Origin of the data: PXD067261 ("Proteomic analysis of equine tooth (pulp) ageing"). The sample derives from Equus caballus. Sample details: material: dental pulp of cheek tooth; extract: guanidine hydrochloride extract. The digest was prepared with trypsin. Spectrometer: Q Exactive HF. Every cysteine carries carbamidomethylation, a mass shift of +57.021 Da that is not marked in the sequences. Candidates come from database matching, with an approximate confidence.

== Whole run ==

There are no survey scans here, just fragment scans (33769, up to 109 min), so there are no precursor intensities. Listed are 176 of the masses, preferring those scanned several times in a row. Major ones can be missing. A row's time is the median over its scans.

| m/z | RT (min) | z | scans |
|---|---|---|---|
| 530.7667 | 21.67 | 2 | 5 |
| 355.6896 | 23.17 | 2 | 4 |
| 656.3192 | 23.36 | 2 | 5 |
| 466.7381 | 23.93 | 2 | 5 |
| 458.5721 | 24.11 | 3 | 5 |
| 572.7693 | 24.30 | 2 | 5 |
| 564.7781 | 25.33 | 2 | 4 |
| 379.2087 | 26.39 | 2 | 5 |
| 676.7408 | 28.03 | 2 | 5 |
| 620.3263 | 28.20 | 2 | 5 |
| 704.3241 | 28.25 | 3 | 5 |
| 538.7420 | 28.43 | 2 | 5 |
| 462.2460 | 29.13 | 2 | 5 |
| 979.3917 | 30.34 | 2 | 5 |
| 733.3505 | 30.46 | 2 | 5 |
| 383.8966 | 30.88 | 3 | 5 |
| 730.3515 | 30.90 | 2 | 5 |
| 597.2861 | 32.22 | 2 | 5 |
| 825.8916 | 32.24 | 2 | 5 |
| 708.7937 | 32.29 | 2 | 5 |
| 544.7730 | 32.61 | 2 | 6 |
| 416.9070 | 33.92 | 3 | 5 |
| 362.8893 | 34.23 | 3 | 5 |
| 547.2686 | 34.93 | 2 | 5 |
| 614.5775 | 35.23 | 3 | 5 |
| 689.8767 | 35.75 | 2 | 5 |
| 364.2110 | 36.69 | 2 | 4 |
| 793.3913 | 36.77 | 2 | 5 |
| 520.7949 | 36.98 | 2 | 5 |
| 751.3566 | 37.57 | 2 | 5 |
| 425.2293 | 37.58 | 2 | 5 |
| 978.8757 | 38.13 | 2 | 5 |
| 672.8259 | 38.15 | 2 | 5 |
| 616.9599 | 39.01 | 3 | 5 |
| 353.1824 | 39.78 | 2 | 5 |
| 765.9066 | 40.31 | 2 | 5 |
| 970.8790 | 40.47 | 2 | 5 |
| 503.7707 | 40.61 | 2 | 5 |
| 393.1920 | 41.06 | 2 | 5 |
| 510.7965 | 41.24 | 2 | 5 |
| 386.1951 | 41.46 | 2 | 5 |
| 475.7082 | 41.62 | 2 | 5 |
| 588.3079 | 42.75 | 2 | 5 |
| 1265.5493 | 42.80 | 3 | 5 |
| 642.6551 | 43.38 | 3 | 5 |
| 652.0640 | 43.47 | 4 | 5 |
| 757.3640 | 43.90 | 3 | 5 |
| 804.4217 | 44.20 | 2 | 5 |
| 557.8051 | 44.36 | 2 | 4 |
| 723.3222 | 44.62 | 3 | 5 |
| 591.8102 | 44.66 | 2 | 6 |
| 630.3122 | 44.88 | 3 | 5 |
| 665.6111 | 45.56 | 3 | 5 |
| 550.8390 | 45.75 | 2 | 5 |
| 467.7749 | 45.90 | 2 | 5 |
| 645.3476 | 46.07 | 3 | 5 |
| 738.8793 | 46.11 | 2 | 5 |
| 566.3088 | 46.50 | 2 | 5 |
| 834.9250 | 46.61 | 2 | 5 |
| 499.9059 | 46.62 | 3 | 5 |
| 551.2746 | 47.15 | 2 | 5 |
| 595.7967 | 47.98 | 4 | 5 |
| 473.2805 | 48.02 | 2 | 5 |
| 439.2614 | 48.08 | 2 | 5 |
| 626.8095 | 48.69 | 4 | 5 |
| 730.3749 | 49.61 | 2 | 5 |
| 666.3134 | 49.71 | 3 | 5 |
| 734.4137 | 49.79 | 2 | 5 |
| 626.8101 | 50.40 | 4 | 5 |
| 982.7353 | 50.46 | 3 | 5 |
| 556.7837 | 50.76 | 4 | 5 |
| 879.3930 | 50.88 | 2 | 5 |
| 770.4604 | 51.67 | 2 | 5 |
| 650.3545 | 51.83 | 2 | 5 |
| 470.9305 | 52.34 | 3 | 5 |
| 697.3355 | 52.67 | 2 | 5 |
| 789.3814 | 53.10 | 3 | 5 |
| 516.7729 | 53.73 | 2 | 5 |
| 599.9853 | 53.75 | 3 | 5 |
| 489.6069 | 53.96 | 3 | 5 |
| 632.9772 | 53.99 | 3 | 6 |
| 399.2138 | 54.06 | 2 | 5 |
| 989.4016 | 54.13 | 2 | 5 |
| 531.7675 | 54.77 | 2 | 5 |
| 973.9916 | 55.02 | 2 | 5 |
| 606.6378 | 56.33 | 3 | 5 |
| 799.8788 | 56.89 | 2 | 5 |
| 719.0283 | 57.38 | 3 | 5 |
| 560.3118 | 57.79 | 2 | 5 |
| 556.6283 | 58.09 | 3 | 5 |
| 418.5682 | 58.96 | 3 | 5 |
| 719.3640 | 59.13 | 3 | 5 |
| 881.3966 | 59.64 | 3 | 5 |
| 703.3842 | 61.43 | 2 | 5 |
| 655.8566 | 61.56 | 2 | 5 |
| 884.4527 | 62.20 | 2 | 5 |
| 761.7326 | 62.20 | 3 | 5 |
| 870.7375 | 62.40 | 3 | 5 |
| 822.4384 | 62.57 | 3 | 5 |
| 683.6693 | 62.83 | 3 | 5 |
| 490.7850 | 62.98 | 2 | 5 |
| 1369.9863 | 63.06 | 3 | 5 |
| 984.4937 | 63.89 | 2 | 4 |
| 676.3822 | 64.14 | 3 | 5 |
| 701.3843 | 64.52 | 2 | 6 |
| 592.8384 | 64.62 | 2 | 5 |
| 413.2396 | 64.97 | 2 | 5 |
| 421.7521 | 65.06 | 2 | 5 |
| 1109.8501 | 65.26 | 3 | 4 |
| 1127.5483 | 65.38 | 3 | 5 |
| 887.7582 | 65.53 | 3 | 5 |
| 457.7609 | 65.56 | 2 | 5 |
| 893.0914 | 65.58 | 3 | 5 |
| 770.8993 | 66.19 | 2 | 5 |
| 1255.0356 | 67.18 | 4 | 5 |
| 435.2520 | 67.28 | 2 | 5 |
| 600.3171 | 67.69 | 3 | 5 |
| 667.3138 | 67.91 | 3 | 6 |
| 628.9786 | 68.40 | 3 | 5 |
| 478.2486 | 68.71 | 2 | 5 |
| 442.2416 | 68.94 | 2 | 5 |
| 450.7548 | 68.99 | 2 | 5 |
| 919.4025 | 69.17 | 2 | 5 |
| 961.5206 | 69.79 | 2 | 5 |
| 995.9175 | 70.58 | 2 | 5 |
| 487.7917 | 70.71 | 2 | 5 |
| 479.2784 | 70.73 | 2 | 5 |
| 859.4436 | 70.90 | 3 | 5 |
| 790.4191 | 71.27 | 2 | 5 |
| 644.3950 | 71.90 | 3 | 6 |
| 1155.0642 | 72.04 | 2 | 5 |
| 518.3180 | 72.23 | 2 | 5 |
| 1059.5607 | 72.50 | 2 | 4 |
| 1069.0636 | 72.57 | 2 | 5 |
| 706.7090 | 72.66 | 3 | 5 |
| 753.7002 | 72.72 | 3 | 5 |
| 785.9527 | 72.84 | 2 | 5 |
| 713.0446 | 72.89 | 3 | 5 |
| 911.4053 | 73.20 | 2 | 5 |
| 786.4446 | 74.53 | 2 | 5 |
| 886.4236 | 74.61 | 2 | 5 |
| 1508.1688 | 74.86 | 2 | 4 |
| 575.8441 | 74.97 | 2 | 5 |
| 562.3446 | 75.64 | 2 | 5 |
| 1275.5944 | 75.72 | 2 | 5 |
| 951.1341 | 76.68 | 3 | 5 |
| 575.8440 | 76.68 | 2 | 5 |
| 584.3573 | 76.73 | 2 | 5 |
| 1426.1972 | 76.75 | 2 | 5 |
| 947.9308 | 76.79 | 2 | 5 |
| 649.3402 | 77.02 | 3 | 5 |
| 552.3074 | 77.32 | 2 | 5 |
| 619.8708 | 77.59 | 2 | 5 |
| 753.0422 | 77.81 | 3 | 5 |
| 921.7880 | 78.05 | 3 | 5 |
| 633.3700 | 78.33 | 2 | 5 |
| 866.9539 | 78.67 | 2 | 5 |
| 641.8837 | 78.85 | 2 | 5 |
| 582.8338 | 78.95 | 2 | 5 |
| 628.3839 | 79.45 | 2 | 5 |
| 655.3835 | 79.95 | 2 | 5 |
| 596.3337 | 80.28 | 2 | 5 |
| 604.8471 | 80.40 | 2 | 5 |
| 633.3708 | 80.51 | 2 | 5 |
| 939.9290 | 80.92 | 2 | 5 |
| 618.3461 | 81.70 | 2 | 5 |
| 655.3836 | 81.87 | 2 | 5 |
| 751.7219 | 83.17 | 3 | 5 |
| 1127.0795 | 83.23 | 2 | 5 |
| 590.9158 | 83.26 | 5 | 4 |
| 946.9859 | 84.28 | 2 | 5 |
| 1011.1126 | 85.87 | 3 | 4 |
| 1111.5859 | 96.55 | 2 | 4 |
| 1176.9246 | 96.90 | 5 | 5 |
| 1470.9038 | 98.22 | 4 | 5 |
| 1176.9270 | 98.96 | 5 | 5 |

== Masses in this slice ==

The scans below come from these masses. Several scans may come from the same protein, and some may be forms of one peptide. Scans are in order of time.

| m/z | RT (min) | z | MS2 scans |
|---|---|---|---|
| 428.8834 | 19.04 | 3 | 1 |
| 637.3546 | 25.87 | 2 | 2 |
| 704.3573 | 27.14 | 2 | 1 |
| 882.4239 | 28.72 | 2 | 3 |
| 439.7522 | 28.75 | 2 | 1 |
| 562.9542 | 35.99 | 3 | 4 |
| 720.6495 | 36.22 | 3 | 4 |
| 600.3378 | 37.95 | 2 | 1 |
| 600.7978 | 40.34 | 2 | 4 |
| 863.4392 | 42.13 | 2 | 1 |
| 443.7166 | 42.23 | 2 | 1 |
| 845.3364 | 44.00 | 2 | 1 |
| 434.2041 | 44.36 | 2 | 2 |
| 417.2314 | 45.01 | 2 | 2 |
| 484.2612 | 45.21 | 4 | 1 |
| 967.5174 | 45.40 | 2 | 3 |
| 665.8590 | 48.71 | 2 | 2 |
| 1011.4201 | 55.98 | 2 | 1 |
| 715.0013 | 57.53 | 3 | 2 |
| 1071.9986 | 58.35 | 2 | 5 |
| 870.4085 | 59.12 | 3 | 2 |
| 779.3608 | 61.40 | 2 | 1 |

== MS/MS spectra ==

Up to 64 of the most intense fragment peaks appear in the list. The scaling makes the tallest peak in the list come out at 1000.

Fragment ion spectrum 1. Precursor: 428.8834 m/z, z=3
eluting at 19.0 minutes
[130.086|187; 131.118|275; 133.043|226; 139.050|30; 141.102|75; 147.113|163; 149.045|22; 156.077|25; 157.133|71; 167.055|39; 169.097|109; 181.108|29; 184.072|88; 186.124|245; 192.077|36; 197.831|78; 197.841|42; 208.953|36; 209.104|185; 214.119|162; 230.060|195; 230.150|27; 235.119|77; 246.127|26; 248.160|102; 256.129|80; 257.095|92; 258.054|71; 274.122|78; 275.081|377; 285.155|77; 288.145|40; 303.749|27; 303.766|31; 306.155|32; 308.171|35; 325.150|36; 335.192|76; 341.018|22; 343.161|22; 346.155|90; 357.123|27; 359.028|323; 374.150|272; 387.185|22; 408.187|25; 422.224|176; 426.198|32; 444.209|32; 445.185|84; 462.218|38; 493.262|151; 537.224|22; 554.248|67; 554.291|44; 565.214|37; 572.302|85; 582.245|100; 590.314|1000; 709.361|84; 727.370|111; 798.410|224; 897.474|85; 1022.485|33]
First choice: ICNVAHPASSTK - 99%
Labelled peaks: [(130.086, "y1-NH3"), (133.043, "imm C(cam)"), (147.113, "y1"), (230.150, "y2-H2O"), (246.127, "a2"), (248.160, "y2"), (256.129, "int. PAS"), (274.122, "b2"), (285.155, "int. NVA"), (306.155, "int. AHP"), (308.171, "int. VAH"), (335.192, "y3"), (343.161, "int. PASS"), (374.150, "int. CNV"), (422.224, "y4"), (444.209, "int. PASST"), (445.185, "int. CNVA"), (493.262, "y5"), (572.302, "y6-H2O"), (590.314, "y6"), (709.361, "y7-H2O"), (727.370, "y7"), (798.410, "y8"), (897.474, "y9")]

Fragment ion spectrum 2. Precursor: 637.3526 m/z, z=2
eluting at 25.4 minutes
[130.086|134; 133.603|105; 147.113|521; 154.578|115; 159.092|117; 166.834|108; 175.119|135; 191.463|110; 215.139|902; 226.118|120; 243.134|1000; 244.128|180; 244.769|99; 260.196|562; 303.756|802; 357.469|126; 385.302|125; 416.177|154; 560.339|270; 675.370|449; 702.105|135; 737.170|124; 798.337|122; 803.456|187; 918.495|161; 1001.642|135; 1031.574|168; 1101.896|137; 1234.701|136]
First choice: IELDKN[+0.9840]GKDLK - 99%
Labelled peaks: [(130.086, "y1-NH3"), (147.113, "y1"), (215.139, "a2"), (243.134, "b2"), (244.128, "int. DK"), (260.196, "y2"), (416.177, "int. DKN[+0.9840]G"), (560.339, "y5"), (675.370, "y6"), (803.456, "y7"), (918.495, "y8"), (1031.574, "y9")]

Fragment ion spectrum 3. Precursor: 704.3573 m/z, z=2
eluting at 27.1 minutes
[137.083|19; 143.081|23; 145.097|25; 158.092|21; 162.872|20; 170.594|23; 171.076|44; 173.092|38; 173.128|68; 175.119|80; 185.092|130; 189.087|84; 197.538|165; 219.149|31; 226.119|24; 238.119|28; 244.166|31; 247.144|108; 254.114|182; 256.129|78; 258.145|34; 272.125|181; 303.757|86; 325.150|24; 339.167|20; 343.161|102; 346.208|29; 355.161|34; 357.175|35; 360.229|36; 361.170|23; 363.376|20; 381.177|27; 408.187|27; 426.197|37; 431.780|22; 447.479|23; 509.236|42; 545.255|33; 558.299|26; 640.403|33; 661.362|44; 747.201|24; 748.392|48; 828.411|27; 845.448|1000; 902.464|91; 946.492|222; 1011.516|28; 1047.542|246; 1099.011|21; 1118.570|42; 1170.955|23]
First choice: STTATTPSGSLTGAR - 99%
Labelled peaks: [(145.097, "int. TA-CO"), (158.092, "y1-NH3"), (171.076, "b2-H2O"), (173.092, "int. TA"), (175.119, "y1"), (185.092, "int. PS"), (189.087, "b2"), (258.145, "int. GSL"), (272.125, "b3-H2O"), (343.161, "b4-H2O"), (361.170, "b4"), (545.255, "b6-H2O"), (661.362, "y7"), (748.392, "y8"), (828.411, "y9-NH3"), (845.448, "y9"), (946.492, "y10"), (1047.542, "y11"), (1118.570, "y12")]

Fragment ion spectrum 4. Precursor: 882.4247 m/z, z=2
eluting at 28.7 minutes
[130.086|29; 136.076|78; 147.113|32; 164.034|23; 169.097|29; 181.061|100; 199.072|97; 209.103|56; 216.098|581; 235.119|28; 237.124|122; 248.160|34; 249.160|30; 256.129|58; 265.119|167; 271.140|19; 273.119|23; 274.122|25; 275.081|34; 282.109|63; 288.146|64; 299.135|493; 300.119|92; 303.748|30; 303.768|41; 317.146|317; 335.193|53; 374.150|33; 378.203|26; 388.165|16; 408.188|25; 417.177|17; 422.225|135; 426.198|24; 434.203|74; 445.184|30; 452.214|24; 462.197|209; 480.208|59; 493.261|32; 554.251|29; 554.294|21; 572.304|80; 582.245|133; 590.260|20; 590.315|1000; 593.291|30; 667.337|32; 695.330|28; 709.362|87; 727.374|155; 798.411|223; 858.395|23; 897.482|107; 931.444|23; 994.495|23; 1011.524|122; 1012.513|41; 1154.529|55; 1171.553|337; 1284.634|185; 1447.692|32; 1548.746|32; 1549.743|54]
Against scan 1, this peptide measures about 479.21 Da heavier. Recurring here: that scan's y2, y3, y4, y5, y6, y7, y8 and y9.
First choice: SQTYICNVAHPASSTK - 99%
Labelled peaks: [(130.086, "y1-NH3"), (136.076, "imm Y"), (147.113, "y1"), (169.097, "int. PA"), (199.072, "b2-NH3"), (209.103, "int. AH"), (216.098, "b2"), (235.119, "int. HP"), (237.124, "int. TY-CO"), (248.160, "y2"), (256.129, "int. PAS"), (265.119, "int. TY"), (274.122, "int. IC"), (275.081, "int. CN"), (299.135, "b3-H2O"), (300.119, "b3-NH3"), (317.146, "b3"), (335.193, "y3"), (374.150, "int. CNV"), (378.203, "int. TYI"), (388.165, "int. ICN"), (422.225, "y4"), (445.184, "int. CNVA"), (452.214, "a4"), (462.197, "b4-H2O"), (480.208, "b4"), (493.261, "y5"), (572.304, "y6-H2O"), (590.315, "y6"), (593.291, "b5"), (709.362, "y7-H2O"), (727.374, "y7"), (798.411, "y8"), (897.482, "y9"), (994.495, "y10-NH3"), (1011.524, "y10"), (1154.529, "y11-NH3"), (1171.553, "y11"), (1284.634, "y12"), (1447.692, "y13"), (1548.746, "y14"), (1549.743, "y14 isotope")]

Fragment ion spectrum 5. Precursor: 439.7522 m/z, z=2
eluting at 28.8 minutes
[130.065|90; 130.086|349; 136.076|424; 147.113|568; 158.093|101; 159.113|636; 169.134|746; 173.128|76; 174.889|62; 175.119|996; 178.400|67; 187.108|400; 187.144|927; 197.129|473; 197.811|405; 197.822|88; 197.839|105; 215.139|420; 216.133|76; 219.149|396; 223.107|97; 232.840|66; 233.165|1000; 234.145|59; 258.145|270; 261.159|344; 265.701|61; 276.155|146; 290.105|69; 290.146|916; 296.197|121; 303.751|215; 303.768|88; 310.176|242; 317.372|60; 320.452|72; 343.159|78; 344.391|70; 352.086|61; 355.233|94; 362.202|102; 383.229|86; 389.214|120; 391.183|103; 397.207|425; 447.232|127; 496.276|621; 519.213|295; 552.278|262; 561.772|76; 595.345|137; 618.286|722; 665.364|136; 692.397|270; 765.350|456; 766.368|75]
First choice: VSPVVSYK - 99%
Labelled peaks: [(130.086, "y1-NH3"), (136.076, "imm Y"), (147.113, "y1"), (159.113, "a2"), (187.108, "b2"), (296.197, "int. PVV"), (310.176, "y2"), (355.233, "a4"), (383.229, "b4"), (397.207, "y3"), (496.276, "y4"), (595.345, "y5"), (692.397, "y6")]

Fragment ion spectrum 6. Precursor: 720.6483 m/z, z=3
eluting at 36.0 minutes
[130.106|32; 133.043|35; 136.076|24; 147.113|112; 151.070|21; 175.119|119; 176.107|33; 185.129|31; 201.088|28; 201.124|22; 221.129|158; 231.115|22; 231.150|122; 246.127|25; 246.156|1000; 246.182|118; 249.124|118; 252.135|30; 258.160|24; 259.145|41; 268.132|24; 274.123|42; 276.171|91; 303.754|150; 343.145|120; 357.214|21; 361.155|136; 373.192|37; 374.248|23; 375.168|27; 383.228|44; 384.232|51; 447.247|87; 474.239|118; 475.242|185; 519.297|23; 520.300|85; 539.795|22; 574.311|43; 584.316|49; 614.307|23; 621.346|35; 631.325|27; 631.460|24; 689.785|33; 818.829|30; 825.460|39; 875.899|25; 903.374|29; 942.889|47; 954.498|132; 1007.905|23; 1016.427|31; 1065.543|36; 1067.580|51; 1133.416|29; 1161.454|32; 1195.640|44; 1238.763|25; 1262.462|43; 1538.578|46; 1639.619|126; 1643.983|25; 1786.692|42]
First choice: KFTFEEAEEECENRDAR - 99%
Labelled peaks: [(133.043, "imm C(cam)"), (175.119, "y1"), (246.156, "y2"), (258.160, "b2-H2O"), (259.145, "y4 2+"), (276.171, "b2"), (614.307, "y5-NH3"), (631.325, "y5"), (689.785, "y11 2+"), (818.829, "y13 2+"), (903.374, "y7-NH3"), (942.889, "y15 2+"), (1007.905, "y16-NH3 2+"), (1016.427, "y16 2+"), (1161.454, "y9-NH3")]

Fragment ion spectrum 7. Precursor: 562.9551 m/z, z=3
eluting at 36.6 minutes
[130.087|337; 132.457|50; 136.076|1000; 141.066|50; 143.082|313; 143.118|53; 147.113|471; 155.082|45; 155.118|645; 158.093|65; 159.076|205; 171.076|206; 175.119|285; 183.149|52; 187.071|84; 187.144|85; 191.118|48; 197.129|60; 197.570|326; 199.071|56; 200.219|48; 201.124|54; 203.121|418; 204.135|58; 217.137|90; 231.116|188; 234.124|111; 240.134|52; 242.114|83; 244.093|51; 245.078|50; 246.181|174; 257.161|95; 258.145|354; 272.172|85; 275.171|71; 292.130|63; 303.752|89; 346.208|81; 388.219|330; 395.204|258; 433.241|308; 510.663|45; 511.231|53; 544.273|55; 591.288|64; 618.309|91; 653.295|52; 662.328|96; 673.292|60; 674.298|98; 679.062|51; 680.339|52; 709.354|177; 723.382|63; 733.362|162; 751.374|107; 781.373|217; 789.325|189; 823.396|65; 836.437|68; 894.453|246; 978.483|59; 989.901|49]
First choice: AATSRYTLNFESAQK - 99%
Labelled peaks: [(130.087, "y1-NH3"), (136.076, "imm Y"), (143.082, "b2"), (147.113, "y1"), (257.161, "y2-H2O"), (258.145, "y2-NH3"), (275.171, "y2"), (346.208, "y3"), (433.241, "y4"), (544.273, "y5-H2O"), (709.354, "y6"), (723.382, "a7"), (733.362, "b7-H2O"), (751.374, "b7"), (823.396, "y7")]

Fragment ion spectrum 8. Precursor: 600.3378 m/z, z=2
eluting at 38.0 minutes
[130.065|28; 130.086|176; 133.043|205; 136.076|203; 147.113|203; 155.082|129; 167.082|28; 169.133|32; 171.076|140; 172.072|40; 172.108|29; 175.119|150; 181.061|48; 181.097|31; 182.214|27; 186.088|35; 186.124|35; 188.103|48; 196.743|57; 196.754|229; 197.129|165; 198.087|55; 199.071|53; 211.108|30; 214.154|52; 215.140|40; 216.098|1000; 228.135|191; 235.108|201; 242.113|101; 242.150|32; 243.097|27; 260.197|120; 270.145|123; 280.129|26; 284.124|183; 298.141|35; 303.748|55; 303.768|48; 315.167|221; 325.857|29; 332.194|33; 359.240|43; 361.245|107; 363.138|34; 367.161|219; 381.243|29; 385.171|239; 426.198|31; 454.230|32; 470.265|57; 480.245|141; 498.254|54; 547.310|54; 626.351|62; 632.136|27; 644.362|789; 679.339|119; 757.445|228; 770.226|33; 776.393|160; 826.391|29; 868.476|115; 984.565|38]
First choice: TNVQLPGETIK - 99%
Labelled peaks: [(130.086, "y1-NH3"), (147.113, "y1"), (155.082, "int. PG"), (188.103, "a2"), (197.129, "int. TI-H2O"), (198.087, "b2-H2O"), (199.071, "b2-NH3"), (214.154, "int. QL-CO"), (215.140, "int. TI"), (216.098, "b2"), (228.135, "int. VQ"), (242.150, "int. QL"), (260.197, "y2"), (284.124, "int. PGE"), (298.141, "b3-NH3"), (315.167, "b3"), (361.245, "y3"), (385.171, "int. PGET"), (426.198, "b4-NH3"), (498.254, "int. PGETI"), (547.310, "y5"), (626.351, "y6-H2O"), (644.362, "y6"), (757.445, "y7"), (868.476, "y8-NH3"), (984.565, "y9")]

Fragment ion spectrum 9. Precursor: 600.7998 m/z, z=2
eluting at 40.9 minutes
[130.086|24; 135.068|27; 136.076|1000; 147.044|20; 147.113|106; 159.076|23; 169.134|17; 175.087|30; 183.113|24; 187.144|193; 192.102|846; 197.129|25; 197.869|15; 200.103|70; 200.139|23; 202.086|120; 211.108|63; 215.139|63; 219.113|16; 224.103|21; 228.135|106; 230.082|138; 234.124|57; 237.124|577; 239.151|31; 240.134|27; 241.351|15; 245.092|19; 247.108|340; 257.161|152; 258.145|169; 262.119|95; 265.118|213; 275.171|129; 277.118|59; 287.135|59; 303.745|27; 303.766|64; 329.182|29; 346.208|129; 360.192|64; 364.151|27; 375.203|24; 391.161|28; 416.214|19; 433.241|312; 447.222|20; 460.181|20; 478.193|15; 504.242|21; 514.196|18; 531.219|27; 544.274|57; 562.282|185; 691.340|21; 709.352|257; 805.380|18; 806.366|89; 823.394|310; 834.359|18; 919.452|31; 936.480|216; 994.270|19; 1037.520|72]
Against scan 7, the neutral mass is about 486.26 Da lighter. The peaks in common include scan 7's y1, y2, y3, y4, y6 and y7. Shifted by that mass: that scan's b7 to 265.118 (b2 here).
First choice: YTLNFESAQK - 99%
Labelled peaks: [(130.086, "y1-NH3"), (136.076, "imm Y"), (147.113, "y1"), (159.076, "int. SA"), (187.144, "int. TL-CO"), (197.129, "int. TL-H2O"), (200.103, "int. AQ"), (200.139, "int. LN-CO"), (215.139, "int. TL"), (228.135, "int. LN"), (234.124, "int. NF-CO"), (237.124, "a2"), (247.108, "b2-H2O"), (257.161, "y2-H2O"), (258.145, "y2-NH3"), (262.119, "int. NF"), (265.118, "b2"), (275.171, "y2"), (277.118, "int. FE"), (287.135, "int. SAQ"), (329.182, "y3-NH3"), (346.208, "y3"), (360.192, "b3-H2O"), (364.151, "int. FES"), (375.203, "int. LNF"), (391.161, "int. NFE"), (416.214, "y4-NH3"), (433.241, "y4"), (478.193, "int. NFES"), (504.242, "int. LNFE"), (544.274, "y5-H2O"), (562.282, "y5"), (691.340, "y6-H2O"), (709.352, "y6"), (805.380, "y7-H2O"), (806.366, "y7-NH3"), (823.394, "y7"), (919.452, "y8-NH3"), (936.480, "y8"), (1037.520, "y9")]

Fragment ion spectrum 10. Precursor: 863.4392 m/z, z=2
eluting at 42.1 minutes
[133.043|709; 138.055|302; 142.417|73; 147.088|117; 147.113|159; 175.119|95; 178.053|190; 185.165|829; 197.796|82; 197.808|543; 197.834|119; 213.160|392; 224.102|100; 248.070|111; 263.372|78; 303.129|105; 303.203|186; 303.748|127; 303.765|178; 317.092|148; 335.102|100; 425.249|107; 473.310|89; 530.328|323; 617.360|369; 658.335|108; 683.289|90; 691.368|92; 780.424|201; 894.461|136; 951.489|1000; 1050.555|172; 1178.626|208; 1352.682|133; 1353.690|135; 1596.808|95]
First choice: VICSSGAVGNYSGGLGVK with an M+1 precursor - 99%
Labelled peaks: [(133.043, "imm C(cam)"), (147.113, "y1"), (185.165, "a2"), (213.160, "b2"), (248.070, "int. CS"), (303.129, "int. SSGA"), (303.203, "y3"), (317.092, "int. CSS-H2O"), (335.102, "int. CSS"), (473.310, "y5"), (530.328, "y6"), (617.360, "y7"), (780.424, "y8"), (894.461, "y9"), (951.489, "y10"), (1050.555, "y11"), (1178.626, "y13"), (1352.682, "y15"), (1353.690, "y15 isotope")]

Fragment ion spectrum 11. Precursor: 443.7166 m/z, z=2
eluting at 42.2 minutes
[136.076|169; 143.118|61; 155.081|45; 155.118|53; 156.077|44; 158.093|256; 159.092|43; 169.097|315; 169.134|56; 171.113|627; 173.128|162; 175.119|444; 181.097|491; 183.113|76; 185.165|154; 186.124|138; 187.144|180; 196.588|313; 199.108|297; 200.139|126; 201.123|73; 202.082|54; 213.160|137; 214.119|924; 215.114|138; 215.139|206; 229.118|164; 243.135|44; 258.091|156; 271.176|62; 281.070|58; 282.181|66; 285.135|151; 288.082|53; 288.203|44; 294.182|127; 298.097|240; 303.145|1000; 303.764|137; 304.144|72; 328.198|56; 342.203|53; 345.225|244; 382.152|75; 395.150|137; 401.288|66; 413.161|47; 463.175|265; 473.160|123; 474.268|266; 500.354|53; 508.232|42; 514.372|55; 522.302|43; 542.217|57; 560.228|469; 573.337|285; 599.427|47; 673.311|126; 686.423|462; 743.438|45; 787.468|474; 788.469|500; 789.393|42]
First choice: VNLPCHF - 95%
Labelled peaks: [(186.124, "a2"), (214.119, "b2"), (285.135, "y2-H2O"), (303.145, "y2"), (395.150, "int. PCH"), (463.175, "y3"), (508.232, "int. LPCH"), (542.217, "y4-H2O"), (560.228, "y4"), (673.311, "y5")]

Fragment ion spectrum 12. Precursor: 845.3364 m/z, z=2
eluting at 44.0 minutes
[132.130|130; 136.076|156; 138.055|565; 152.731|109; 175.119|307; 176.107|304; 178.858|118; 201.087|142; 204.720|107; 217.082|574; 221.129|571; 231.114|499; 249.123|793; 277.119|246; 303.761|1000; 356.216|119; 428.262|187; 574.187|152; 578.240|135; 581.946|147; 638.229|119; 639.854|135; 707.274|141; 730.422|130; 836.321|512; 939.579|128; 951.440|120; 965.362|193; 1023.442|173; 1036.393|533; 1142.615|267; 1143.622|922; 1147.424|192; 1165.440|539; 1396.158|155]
First choice: FTFEEAEEECENR - 99%
Labelled peaks: [(175.119, "y1"), (201.087, "int. EA"), (221.129, "a2"), (231.114, "b2-H2O"), (249.123, "b2"), (277.119, "int. FE"), (578.240, "y4"), (707.274, "y5"), (836.321, "y6"), (965.362, "y7"), (1036.393, "y8"), (1147.424, "y9-H2O"), (1165.440, "y9")]

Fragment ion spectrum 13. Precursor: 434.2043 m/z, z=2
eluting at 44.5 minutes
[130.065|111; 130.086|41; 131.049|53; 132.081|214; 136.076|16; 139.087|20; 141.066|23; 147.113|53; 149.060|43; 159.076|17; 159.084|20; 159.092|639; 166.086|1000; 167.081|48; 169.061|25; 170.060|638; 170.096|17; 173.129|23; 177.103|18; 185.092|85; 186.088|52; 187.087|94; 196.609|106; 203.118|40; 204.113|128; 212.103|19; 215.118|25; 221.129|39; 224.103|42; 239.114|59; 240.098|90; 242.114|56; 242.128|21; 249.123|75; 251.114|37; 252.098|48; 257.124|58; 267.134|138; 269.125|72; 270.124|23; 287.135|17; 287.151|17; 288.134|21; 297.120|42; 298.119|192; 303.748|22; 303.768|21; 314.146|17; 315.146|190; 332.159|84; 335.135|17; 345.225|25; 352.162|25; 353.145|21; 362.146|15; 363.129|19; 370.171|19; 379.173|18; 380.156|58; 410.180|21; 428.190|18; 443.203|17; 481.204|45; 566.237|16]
First choice: WQQGTTF - 80%
Labelled peaks: [(141.066, "int. GT-H2O"), (159.076, "int. GT"), (159.092, "imm W"), (166.086, "y1"), (186.088, "int. QG"), (249.123, "y2-H2O"), (257.124, "int. QQ"), (267.134, "y2"), (269.125, "int. QGT-H2O"), (287.135, "int. QGT"), (287.151, "a2"), (298.119, "b2-NH3"), (314.146, "int. QQG"), (315.146, "b2"), (443.203, "b3")]

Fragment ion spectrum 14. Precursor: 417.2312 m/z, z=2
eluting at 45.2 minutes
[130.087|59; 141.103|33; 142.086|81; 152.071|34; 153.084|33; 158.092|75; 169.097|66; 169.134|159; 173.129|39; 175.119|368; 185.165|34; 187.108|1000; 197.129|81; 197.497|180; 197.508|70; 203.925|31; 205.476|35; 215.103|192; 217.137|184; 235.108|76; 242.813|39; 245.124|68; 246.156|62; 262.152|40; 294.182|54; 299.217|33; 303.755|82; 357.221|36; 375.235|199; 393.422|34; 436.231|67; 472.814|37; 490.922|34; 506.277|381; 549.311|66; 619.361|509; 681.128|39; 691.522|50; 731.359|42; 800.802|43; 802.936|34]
First choice: DVLMISR - 99%
Labelled peaks: [(158.092, "y1-NH3"), (175.119, "y1"), (187.108, "a2"), (215.103, "b2"), (245.124, "y2-NH3"), (262.152, "y2"), (357.221, "y3-H2O"), (375.235, "y3"), (506.277, "y4"), (619.361, "y5")]

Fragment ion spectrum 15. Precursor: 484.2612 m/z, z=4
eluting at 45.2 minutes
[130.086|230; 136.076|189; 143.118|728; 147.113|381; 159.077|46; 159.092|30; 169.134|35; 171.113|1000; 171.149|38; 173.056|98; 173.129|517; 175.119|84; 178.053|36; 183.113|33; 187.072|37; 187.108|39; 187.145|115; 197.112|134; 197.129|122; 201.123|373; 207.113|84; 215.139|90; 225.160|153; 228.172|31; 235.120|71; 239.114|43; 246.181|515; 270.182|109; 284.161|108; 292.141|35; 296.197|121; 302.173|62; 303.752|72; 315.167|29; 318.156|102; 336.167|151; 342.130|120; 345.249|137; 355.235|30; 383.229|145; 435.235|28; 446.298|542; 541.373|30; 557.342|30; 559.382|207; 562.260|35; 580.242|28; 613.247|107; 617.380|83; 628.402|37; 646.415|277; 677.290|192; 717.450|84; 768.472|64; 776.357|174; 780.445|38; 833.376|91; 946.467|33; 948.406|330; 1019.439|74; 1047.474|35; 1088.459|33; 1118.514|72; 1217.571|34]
First choice: VAVPTHPEDVGDASLTVVK - 99%
Labelled peaks: [(130.086, "y1-NH3"), (143.118, "a2"), (147.113, "y1"), (159.077, "int. AS"), (169.134, "int. VP-CO"), (171.113, "b2"), (173.056, "int. GD"), (173.129, "y3 2+"), (183.113, "int. SL-H2O"), (187.072, "int. DA"), (197.129, "int. VP"), (201.123, "int. SL"), (215.139, "y4-NH3 2+"), (228.172, "y2-H2O"), (235.120, "int. HP"), (239.114, "int. TH"), (246.181, "y2"), (270.182, "b3"), (284.161, "int. SLT-H2O"), (302.173, "int. SLT"), (318.156, "int. PTH-H2O"), (336.167, "int. PTH"), (342.130, "int. PED"), (345.249, "y3"), (435.235, "int. VPTH"), (446.298, "y4"), (541.373, "y5-H2O"), (559.382, "y5"), (562.260, "int. PTHPE"), (613.247, "int. PEDVGD"), (628.402, "y6-H2O"), (646.415, "y6"), (677.290, "int. PTHPED"), (717.450, "y7"), (946.467, "b9"), (1217.571, "b12")]

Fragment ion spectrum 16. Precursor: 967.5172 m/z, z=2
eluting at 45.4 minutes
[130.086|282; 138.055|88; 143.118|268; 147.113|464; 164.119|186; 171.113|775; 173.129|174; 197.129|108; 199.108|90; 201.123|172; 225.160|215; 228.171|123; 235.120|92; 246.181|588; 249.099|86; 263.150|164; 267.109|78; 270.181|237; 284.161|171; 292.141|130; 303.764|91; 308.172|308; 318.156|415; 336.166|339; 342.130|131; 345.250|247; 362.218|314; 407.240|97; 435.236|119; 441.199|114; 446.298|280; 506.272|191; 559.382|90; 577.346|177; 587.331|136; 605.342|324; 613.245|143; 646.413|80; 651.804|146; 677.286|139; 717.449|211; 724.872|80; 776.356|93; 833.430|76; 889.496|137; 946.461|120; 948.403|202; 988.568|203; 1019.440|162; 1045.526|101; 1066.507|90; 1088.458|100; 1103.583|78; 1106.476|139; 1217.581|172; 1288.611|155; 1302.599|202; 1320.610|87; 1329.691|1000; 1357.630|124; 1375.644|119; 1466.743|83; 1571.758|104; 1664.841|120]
Same neutral mass as scan 15, at another charge and at about the same time. Recurring here: that scan's b12, y1, y2, y3, y4, y5, y6 and y7.
First choice: VAVPTHPEDVGDASLTVVK - 99%
Labelled peaks: [(130.086, "y1-NH3"), (143.118, "a2"), (147.113, "y1"), (171.113, "b2"), (173.129, "int. SL-CO"), (197.129, "int. VP"), (199.108, "int. PT"), (201.123, "int. SL"), (228.171, "y2-H2O"), (235.120, "int. HP"), (246.181, "y2"), (270.181, "b3"), (318.156, "int. PTH-H2O"), (336.166, "int. PTH"), (342.130, "int. PED"), (345.250, "y3"), (435.236, "int. VPTH"), (441.199, "int. PEDV"), (446.298, "y4"), (559.382, "y5"), (577.346, "a6"), (587.331, "b6-H2O"), (605.342, "b6"), (613.245, "int. PEDVGD"), (646.413, "y6"), (677.286, "int. PTHPED"), (717.449, "y7"), (724.872, "y14-H2O 2+"), (889.496, "y9"), (946.461, "b9"), (988.568, "y10"), (1045.526, "b10"), (1103.583, "y11"), (1217.581, "b12"), (1288.611, "b13"), (1329.691, "y13"), (1357.630, "b14-H2O"), (1375.644, "b14"), (1466.743, "y14"), (1571.758, "b16-H2O"), (1664.841, "y16")]

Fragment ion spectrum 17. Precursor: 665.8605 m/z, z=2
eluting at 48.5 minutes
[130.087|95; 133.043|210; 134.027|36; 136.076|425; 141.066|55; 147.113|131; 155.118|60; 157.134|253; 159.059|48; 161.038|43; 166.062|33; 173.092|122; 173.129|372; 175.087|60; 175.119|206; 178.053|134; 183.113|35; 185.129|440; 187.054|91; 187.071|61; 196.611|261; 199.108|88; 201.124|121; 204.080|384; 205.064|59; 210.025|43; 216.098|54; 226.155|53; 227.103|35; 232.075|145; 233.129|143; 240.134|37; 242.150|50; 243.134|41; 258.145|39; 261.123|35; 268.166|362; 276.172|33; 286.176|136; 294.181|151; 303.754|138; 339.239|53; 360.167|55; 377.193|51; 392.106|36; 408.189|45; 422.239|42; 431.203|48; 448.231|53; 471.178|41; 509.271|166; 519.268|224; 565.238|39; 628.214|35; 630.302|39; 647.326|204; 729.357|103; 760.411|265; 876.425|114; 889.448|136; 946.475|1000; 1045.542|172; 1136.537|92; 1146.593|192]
First choice: LATVGELQAAW[+15.9949]R - 90%
Labelled peaks: [(157.134, "a2"), (173.092, "int. AT"), (173.129, "int. TV-CO"), (175.119, "y1"), (183.113, "int. TV-H2O"), (185.129, "b2"), (187.071, "int. GE"), (201.124, "int. TV"), (240.134, "int. TVG-H2O"), (242.150, "int. LQ"), (243.134, "int. EL"), (258.145, "int. TVG"), (268.166, "b3-H2O"), (286.176, "b3"), (360.167, "y2-NH3"), (377.193, "y2"), (431.203, "y3-NH3"), (448.231, "y3"), (519.268, "y4"), (630.302, "y5-NH3"), (647.326, "y5"), (760.411, "y6"), (889.448, "y7"), (946.475, "y8"), (1045.542, "y9"), (1146.593, "y10")]

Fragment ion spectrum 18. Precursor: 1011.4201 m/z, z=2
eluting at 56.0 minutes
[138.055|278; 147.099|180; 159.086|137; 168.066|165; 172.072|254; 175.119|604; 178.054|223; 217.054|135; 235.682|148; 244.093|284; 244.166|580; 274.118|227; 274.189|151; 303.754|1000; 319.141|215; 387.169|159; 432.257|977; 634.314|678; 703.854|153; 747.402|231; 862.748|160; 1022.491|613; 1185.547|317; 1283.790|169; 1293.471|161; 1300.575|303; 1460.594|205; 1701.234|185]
First choice: NGFDQCDYGW[+31.9898]LSDASVR - 90%
Labelled peaks: [(172.072, "b2"), (175.119, "y1"), (244.093, "int. DQ"), (274.189, "y2"), (319.141, "b3"), (432.257, "y4"), (634.314, "y6"), (747.402, "y7"), (1022.491, "y9"), (1185.547, "y10"), (1300.575, "y11"), (1460.594, "y12")]

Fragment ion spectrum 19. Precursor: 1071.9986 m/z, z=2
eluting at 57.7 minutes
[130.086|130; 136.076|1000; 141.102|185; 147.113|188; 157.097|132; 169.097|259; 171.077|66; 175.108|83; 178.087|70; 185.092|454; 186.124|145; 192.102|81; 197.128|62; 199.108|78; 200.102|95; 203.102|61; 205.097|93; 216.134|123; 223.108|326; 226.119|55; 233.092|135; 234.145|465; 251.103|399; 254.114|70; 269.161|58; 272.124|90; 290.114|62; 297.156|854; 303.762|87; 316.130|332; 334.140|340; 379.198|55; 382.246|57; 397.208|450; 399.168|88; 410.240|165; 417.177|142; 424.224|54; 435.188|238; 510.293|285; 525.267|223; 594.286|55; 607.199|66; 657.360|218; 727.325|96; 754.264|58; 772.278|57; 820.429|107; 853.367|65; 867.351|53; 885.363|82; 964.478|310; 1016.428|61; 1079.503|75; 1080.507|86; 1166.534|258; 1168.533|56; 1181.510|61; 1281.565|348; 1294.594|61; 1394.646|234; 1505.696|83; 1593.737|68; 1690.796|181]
First choice: YSTTPAQLDSDGSYFLYSK - 99%
Labelled peaks: [(130.086, "y1-NH3"), (136.076, "imm Y"), (141.102, "int. PA-CO"), (147.113, "y1"), (169.097, "int. PA"), (175.108, "int. TT-CO"), (185.092, "int. TT-H2O"), (199.108, "int. TP"), (200.102, "int. AQ"), (203.102, "int. TT"), (216.134, "y2-H2O"), (223.108, "a2"), (233.092, "b2-H2O"), (234.145, "y2"), (251.103, "b2"), (297.156, "int. PAQ"), (334.140, "b3-H2O"), (379.198, "y3-H2O"), (397.208, "y3"), (410.240, "int. PAQL"), (424.224, "int. YFL"), (435.188, "b4-H2O"), (510.293, "y4"), (525.267, "int. PAQLD"), (657.360, "y5"), (820.429, "y6"), (964.478, "y8"), (1079.503, "y9"), (1080.507, "y9 isotope"), (1166.534, "y10"), (1281.565, "y11"), (1394.646, "y12"), (1593.737, "y14"), (1690.796, "y15")]

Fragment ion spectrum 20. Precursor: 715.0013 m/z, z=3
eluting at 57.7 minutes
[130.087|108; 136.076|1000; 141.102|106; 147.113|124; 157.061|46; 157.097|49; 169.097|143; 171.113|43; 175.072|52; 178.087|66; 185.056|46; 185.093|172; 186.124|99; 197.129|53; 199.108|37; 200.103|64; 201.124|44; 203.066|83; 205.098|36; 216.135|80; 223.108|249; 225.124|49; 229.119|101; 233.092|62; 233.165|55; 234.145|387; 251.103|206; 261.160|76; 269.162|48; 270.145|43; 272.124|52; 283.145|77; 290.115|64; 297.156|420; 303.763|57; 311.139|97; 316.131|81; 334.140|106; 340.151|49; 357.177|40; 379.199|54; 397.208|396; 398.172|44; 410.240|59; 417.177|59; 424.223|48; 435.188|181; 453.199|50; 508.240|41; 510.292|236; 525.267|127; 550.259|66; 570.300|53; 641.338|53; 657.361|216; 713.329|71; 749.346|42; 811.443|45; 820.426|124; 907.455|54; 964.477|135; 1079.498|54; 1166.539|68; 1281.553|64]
The same neutral mass as scan 19, in a different charge state and at about the same time. Recurring here: scan 19's y3, y4, y5, y6, y8, y9, y10 and y11.
First choice: YSTTPAQLDSDGSYFLYSK - 99%
Labelled peaks: [(130.087, "y1-NH3"), (136.076, "imm Y"), (141.102, "int. PA-CO"), (147.113, "y1"), (169.097, "int. PA"), (175.072, "int. DS-CO"), (185.056, "int. DS-H2O"), (199.108, "y3 2+"), (200.103, "int. AQ"), (201.124, "int. LD-CO"), (203.066, "int. DS"), (216.135, "y2-H2O"), (223.108, "a2"), (229.119, "int. LD"), (233.092, "b2-H2O"), (233.165, "int. FL-CO"), (234.145, "y2"), (251.103, "b2"), (261.160, "int. FL"), (270.145, "int. TPA"), (283.145, "int. YF-CO"), (297.156, "int. PAQ"), (311.139, "int. YF"), (334.140, "b3-H2O"), (357.177, "int. QLD"), (379.199, "y3-H2O"), (397.208, "y3"), (398.172, "int. SYF"), (410.240, "int. PAQL"), (424.223, "int. YFL"), (435.188, "b4-H2O"), (453.199, "b4"), (510.292, "y4"), (525.267, "int. PAQLD"), (657.361, "y5"), (749.346, "b7"), (820.426, "y6"), (907.455, "y7"), (964.477, "y8"), (1079.498, "y9"), (1166.539, "y10"), (1281.553, "y11")]

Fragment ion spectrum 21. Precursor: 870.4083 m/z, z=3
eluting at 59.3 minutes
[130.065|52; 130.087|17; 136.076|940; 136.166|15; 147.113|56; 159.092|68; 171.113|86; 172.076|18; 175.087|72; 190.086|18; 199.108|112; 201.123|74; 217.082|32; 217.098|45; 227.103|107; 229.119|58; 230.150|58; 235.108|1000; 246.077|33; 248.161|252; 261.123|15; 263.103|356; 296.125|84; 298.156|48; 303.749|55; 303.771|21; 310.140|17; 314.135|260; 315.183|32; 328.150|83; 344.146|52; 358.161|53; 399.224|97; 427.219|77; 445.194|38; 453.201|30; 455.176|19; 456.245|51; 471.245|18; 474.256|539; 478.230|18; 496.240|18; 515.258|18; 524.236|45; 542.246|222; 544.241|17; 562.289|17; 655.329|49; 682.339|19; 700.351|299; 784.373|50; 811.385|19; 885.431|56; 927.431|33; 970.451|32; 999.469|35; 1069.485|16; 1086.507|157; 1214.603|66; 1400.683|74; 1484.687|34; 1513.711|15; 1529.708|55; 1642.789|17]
First choice: DFYPTDIDIEWKSNGQPEPETK - 99%
Labelled peaks: [(130.087, "y1-NH3"), (136.076, "imm Y"), (147.113, "y1"), (159.092, "imm W"), (171.113, "int. PT-CO"), (199.108, "int. PT"), (217.082, "int. TD"), (227.103, "int. PE"), (229.119, "y4-NH3 2+"), (230.150, "y2-H2O"), (235.108, "a2"), (248.161, "y2"), (261.123, "int. YP"), (263.103, "b2"), (296.125, "int. PTD-H2O"), (310.140, "int. PET-H2O"), (314.135, "int. PTD"), (315.183, "int. WK"), (328.150, "int. PET"), (344.146, "int. DID"), (358.161, "int. DIE"), (427.219, "int. PTDI"), (445.194, "int. TDID"), (453.201, "int. PEPE"), (456.245, "y4-H2O"), (471.245, "int. IDIE"), (474.256, "y4"), (542.246, "int. PTDID"), (544.241, "int. DIEW"), (655.329, "int. PTDIDI"), (682.339, "y6-H2O"), (700.351, "y6"), (811.385, "y7-NH3"), (885.431, "y8"), (999.469, "y9"), (1069.485, "y10-NH3"), (1086.507, "y10"), (1214.603, "y11"), (1400.683, "y12")]

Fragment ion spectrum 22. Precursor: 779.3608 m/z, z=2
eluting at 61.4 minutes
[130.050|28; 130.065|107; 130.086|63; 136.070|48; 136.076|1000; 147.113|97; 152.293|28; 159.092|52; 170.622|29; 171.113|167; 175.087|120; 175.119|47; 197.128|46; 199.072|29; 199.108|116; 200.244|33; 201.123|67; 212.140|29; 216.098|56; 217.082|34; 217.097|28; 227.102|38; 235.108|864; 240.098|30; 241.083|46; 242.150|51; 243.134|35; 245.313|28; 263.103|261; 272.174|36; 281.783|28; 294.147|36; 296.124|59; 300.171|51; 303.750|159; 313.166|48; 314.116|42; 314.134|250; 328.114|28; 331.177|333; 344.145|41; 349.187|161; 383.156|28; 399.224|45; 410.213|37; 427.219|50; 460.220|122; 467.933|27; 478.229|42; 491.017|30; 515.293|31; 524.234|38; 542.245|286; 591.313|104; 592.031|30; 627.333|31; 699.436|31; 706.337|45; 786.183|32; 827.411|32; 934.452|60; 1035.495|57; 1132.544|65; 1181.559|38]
Relative to scan 21, this peptide measures about 1051.50 Da lighter. Recurring here: scan 21's b2 and y1. Shifted by that mass: that scan's y12 to 349.187 (y2 here).
First choice: DFYPTDIDIEW[+15.9949]K - 90%
Labelled peaks: [(130.086, "y1-NH3"), (136.076, "imm Y"), (147.113, "y1"), (159.092, "imm W"), (171.113, "int. PT-CO"), (199.072, "int. TD-H2O"), (199.108, "int. PT"), (217.082, "int. TD"), (235.108, "a2"), (243.134, "int. IE"), (263.103, "b2"), (296.124, "int. PTD-H2O"), (314.134, "int. PTD"), (331.177, "y2-H2O"), (344.145, "int. DID"), (349.187, "y2"), (410.213, "y6 2+"), (427.219, "int. PTDI"), (460.220, "y3-H2O"), (478.229, "y3"), (542.245, "int. PTDID"), (591.313, "y4"), (706.337, "y5"), (934.452, "y7"), (1035.495, "y8"), (1132.544, "y9")]

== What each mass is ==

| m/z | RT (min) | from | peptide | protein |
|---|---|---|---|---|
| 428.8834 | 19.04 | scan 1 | ICNVAHPASSTK | IGHM |
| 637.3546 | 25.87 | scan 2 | IELDKN[+0.9840]GKDLK | VCAN |
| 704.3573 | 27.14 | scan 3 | STTATTPSGSLTGAR | CORO1B |
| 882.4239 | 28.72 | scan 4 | SQTYICNVAHPASSTK | IGHM |
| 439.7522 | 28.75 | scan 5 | VSPVVSYK | FAM171B |
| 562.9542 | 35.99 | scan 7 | AATSRYTLNFESAQK | VCAN |
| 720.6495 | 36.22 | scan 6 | KFTFEEAEEECENRDAR | VCAN |
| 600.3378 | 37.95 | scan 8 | TNVQLPGETIK | VCAN |
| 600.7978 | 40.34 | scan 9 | YTLNFESAQK | VCAN |
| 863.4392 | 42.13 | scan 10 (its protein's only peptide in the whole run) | VICSSGAVGNYSGGLGVK with an M+1 precursor | MGMT (rests on one peptide) |
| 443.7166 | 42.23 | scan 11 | VNLPCHF | VCAN |
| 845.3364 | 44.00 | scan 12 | FTFEEAEEECENR | VCAN |
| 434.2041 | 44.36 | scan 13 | WQQGTTF (uncertain) | IGHM, if the peptide is right |
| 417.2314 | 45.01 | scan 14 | DVLMISR | IGHM |
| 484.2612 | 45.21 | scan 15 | VAVPTHPEDVGDASLTVVK | VCAN |
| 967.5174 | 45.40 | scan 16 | VAVPTHPEDVGDASLTVVK | VCAN |
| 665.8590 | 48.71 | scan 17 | LATVGELQAAW[+15.9949]R | VCAN |
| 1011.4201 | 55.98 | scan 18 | NGFDQCDYGW[+31.9898]LSDASVR | VCAN |
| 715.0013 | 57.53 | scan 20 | YSTTPAQLDSDGSYFLYSK | IGHM |
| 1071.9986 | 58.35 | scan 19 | YSTTPAQLDSDGSYFLYSK | IGHM |
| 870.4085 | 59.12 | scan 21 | DFYPTDIDIEWKSNGQPEPETK | a variant or close relative of IGHM |
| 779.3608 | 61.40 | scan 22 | DFYPTDIDIEW[+15.9949]K | IGHM |

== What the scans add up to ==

- Scans 1, 4, 14, 19, 20, 21 and 22: 6 peptides of Immunoglobulin heavy constant mu (IGHM, A0A5F5PLA4) or of its close relatives. Scan 13 may belong here too.
- Scans 2, 6, 7, 8, 9, 11, 12, 15, 16, 17 and 18: 10 peptides of Versican core protein (VCAN, A0A5F5PVK6). These scans cover residues 40-46, 70-80, 102-120, 157-171, 261-306 and 2940-2950 of its 3400 residues.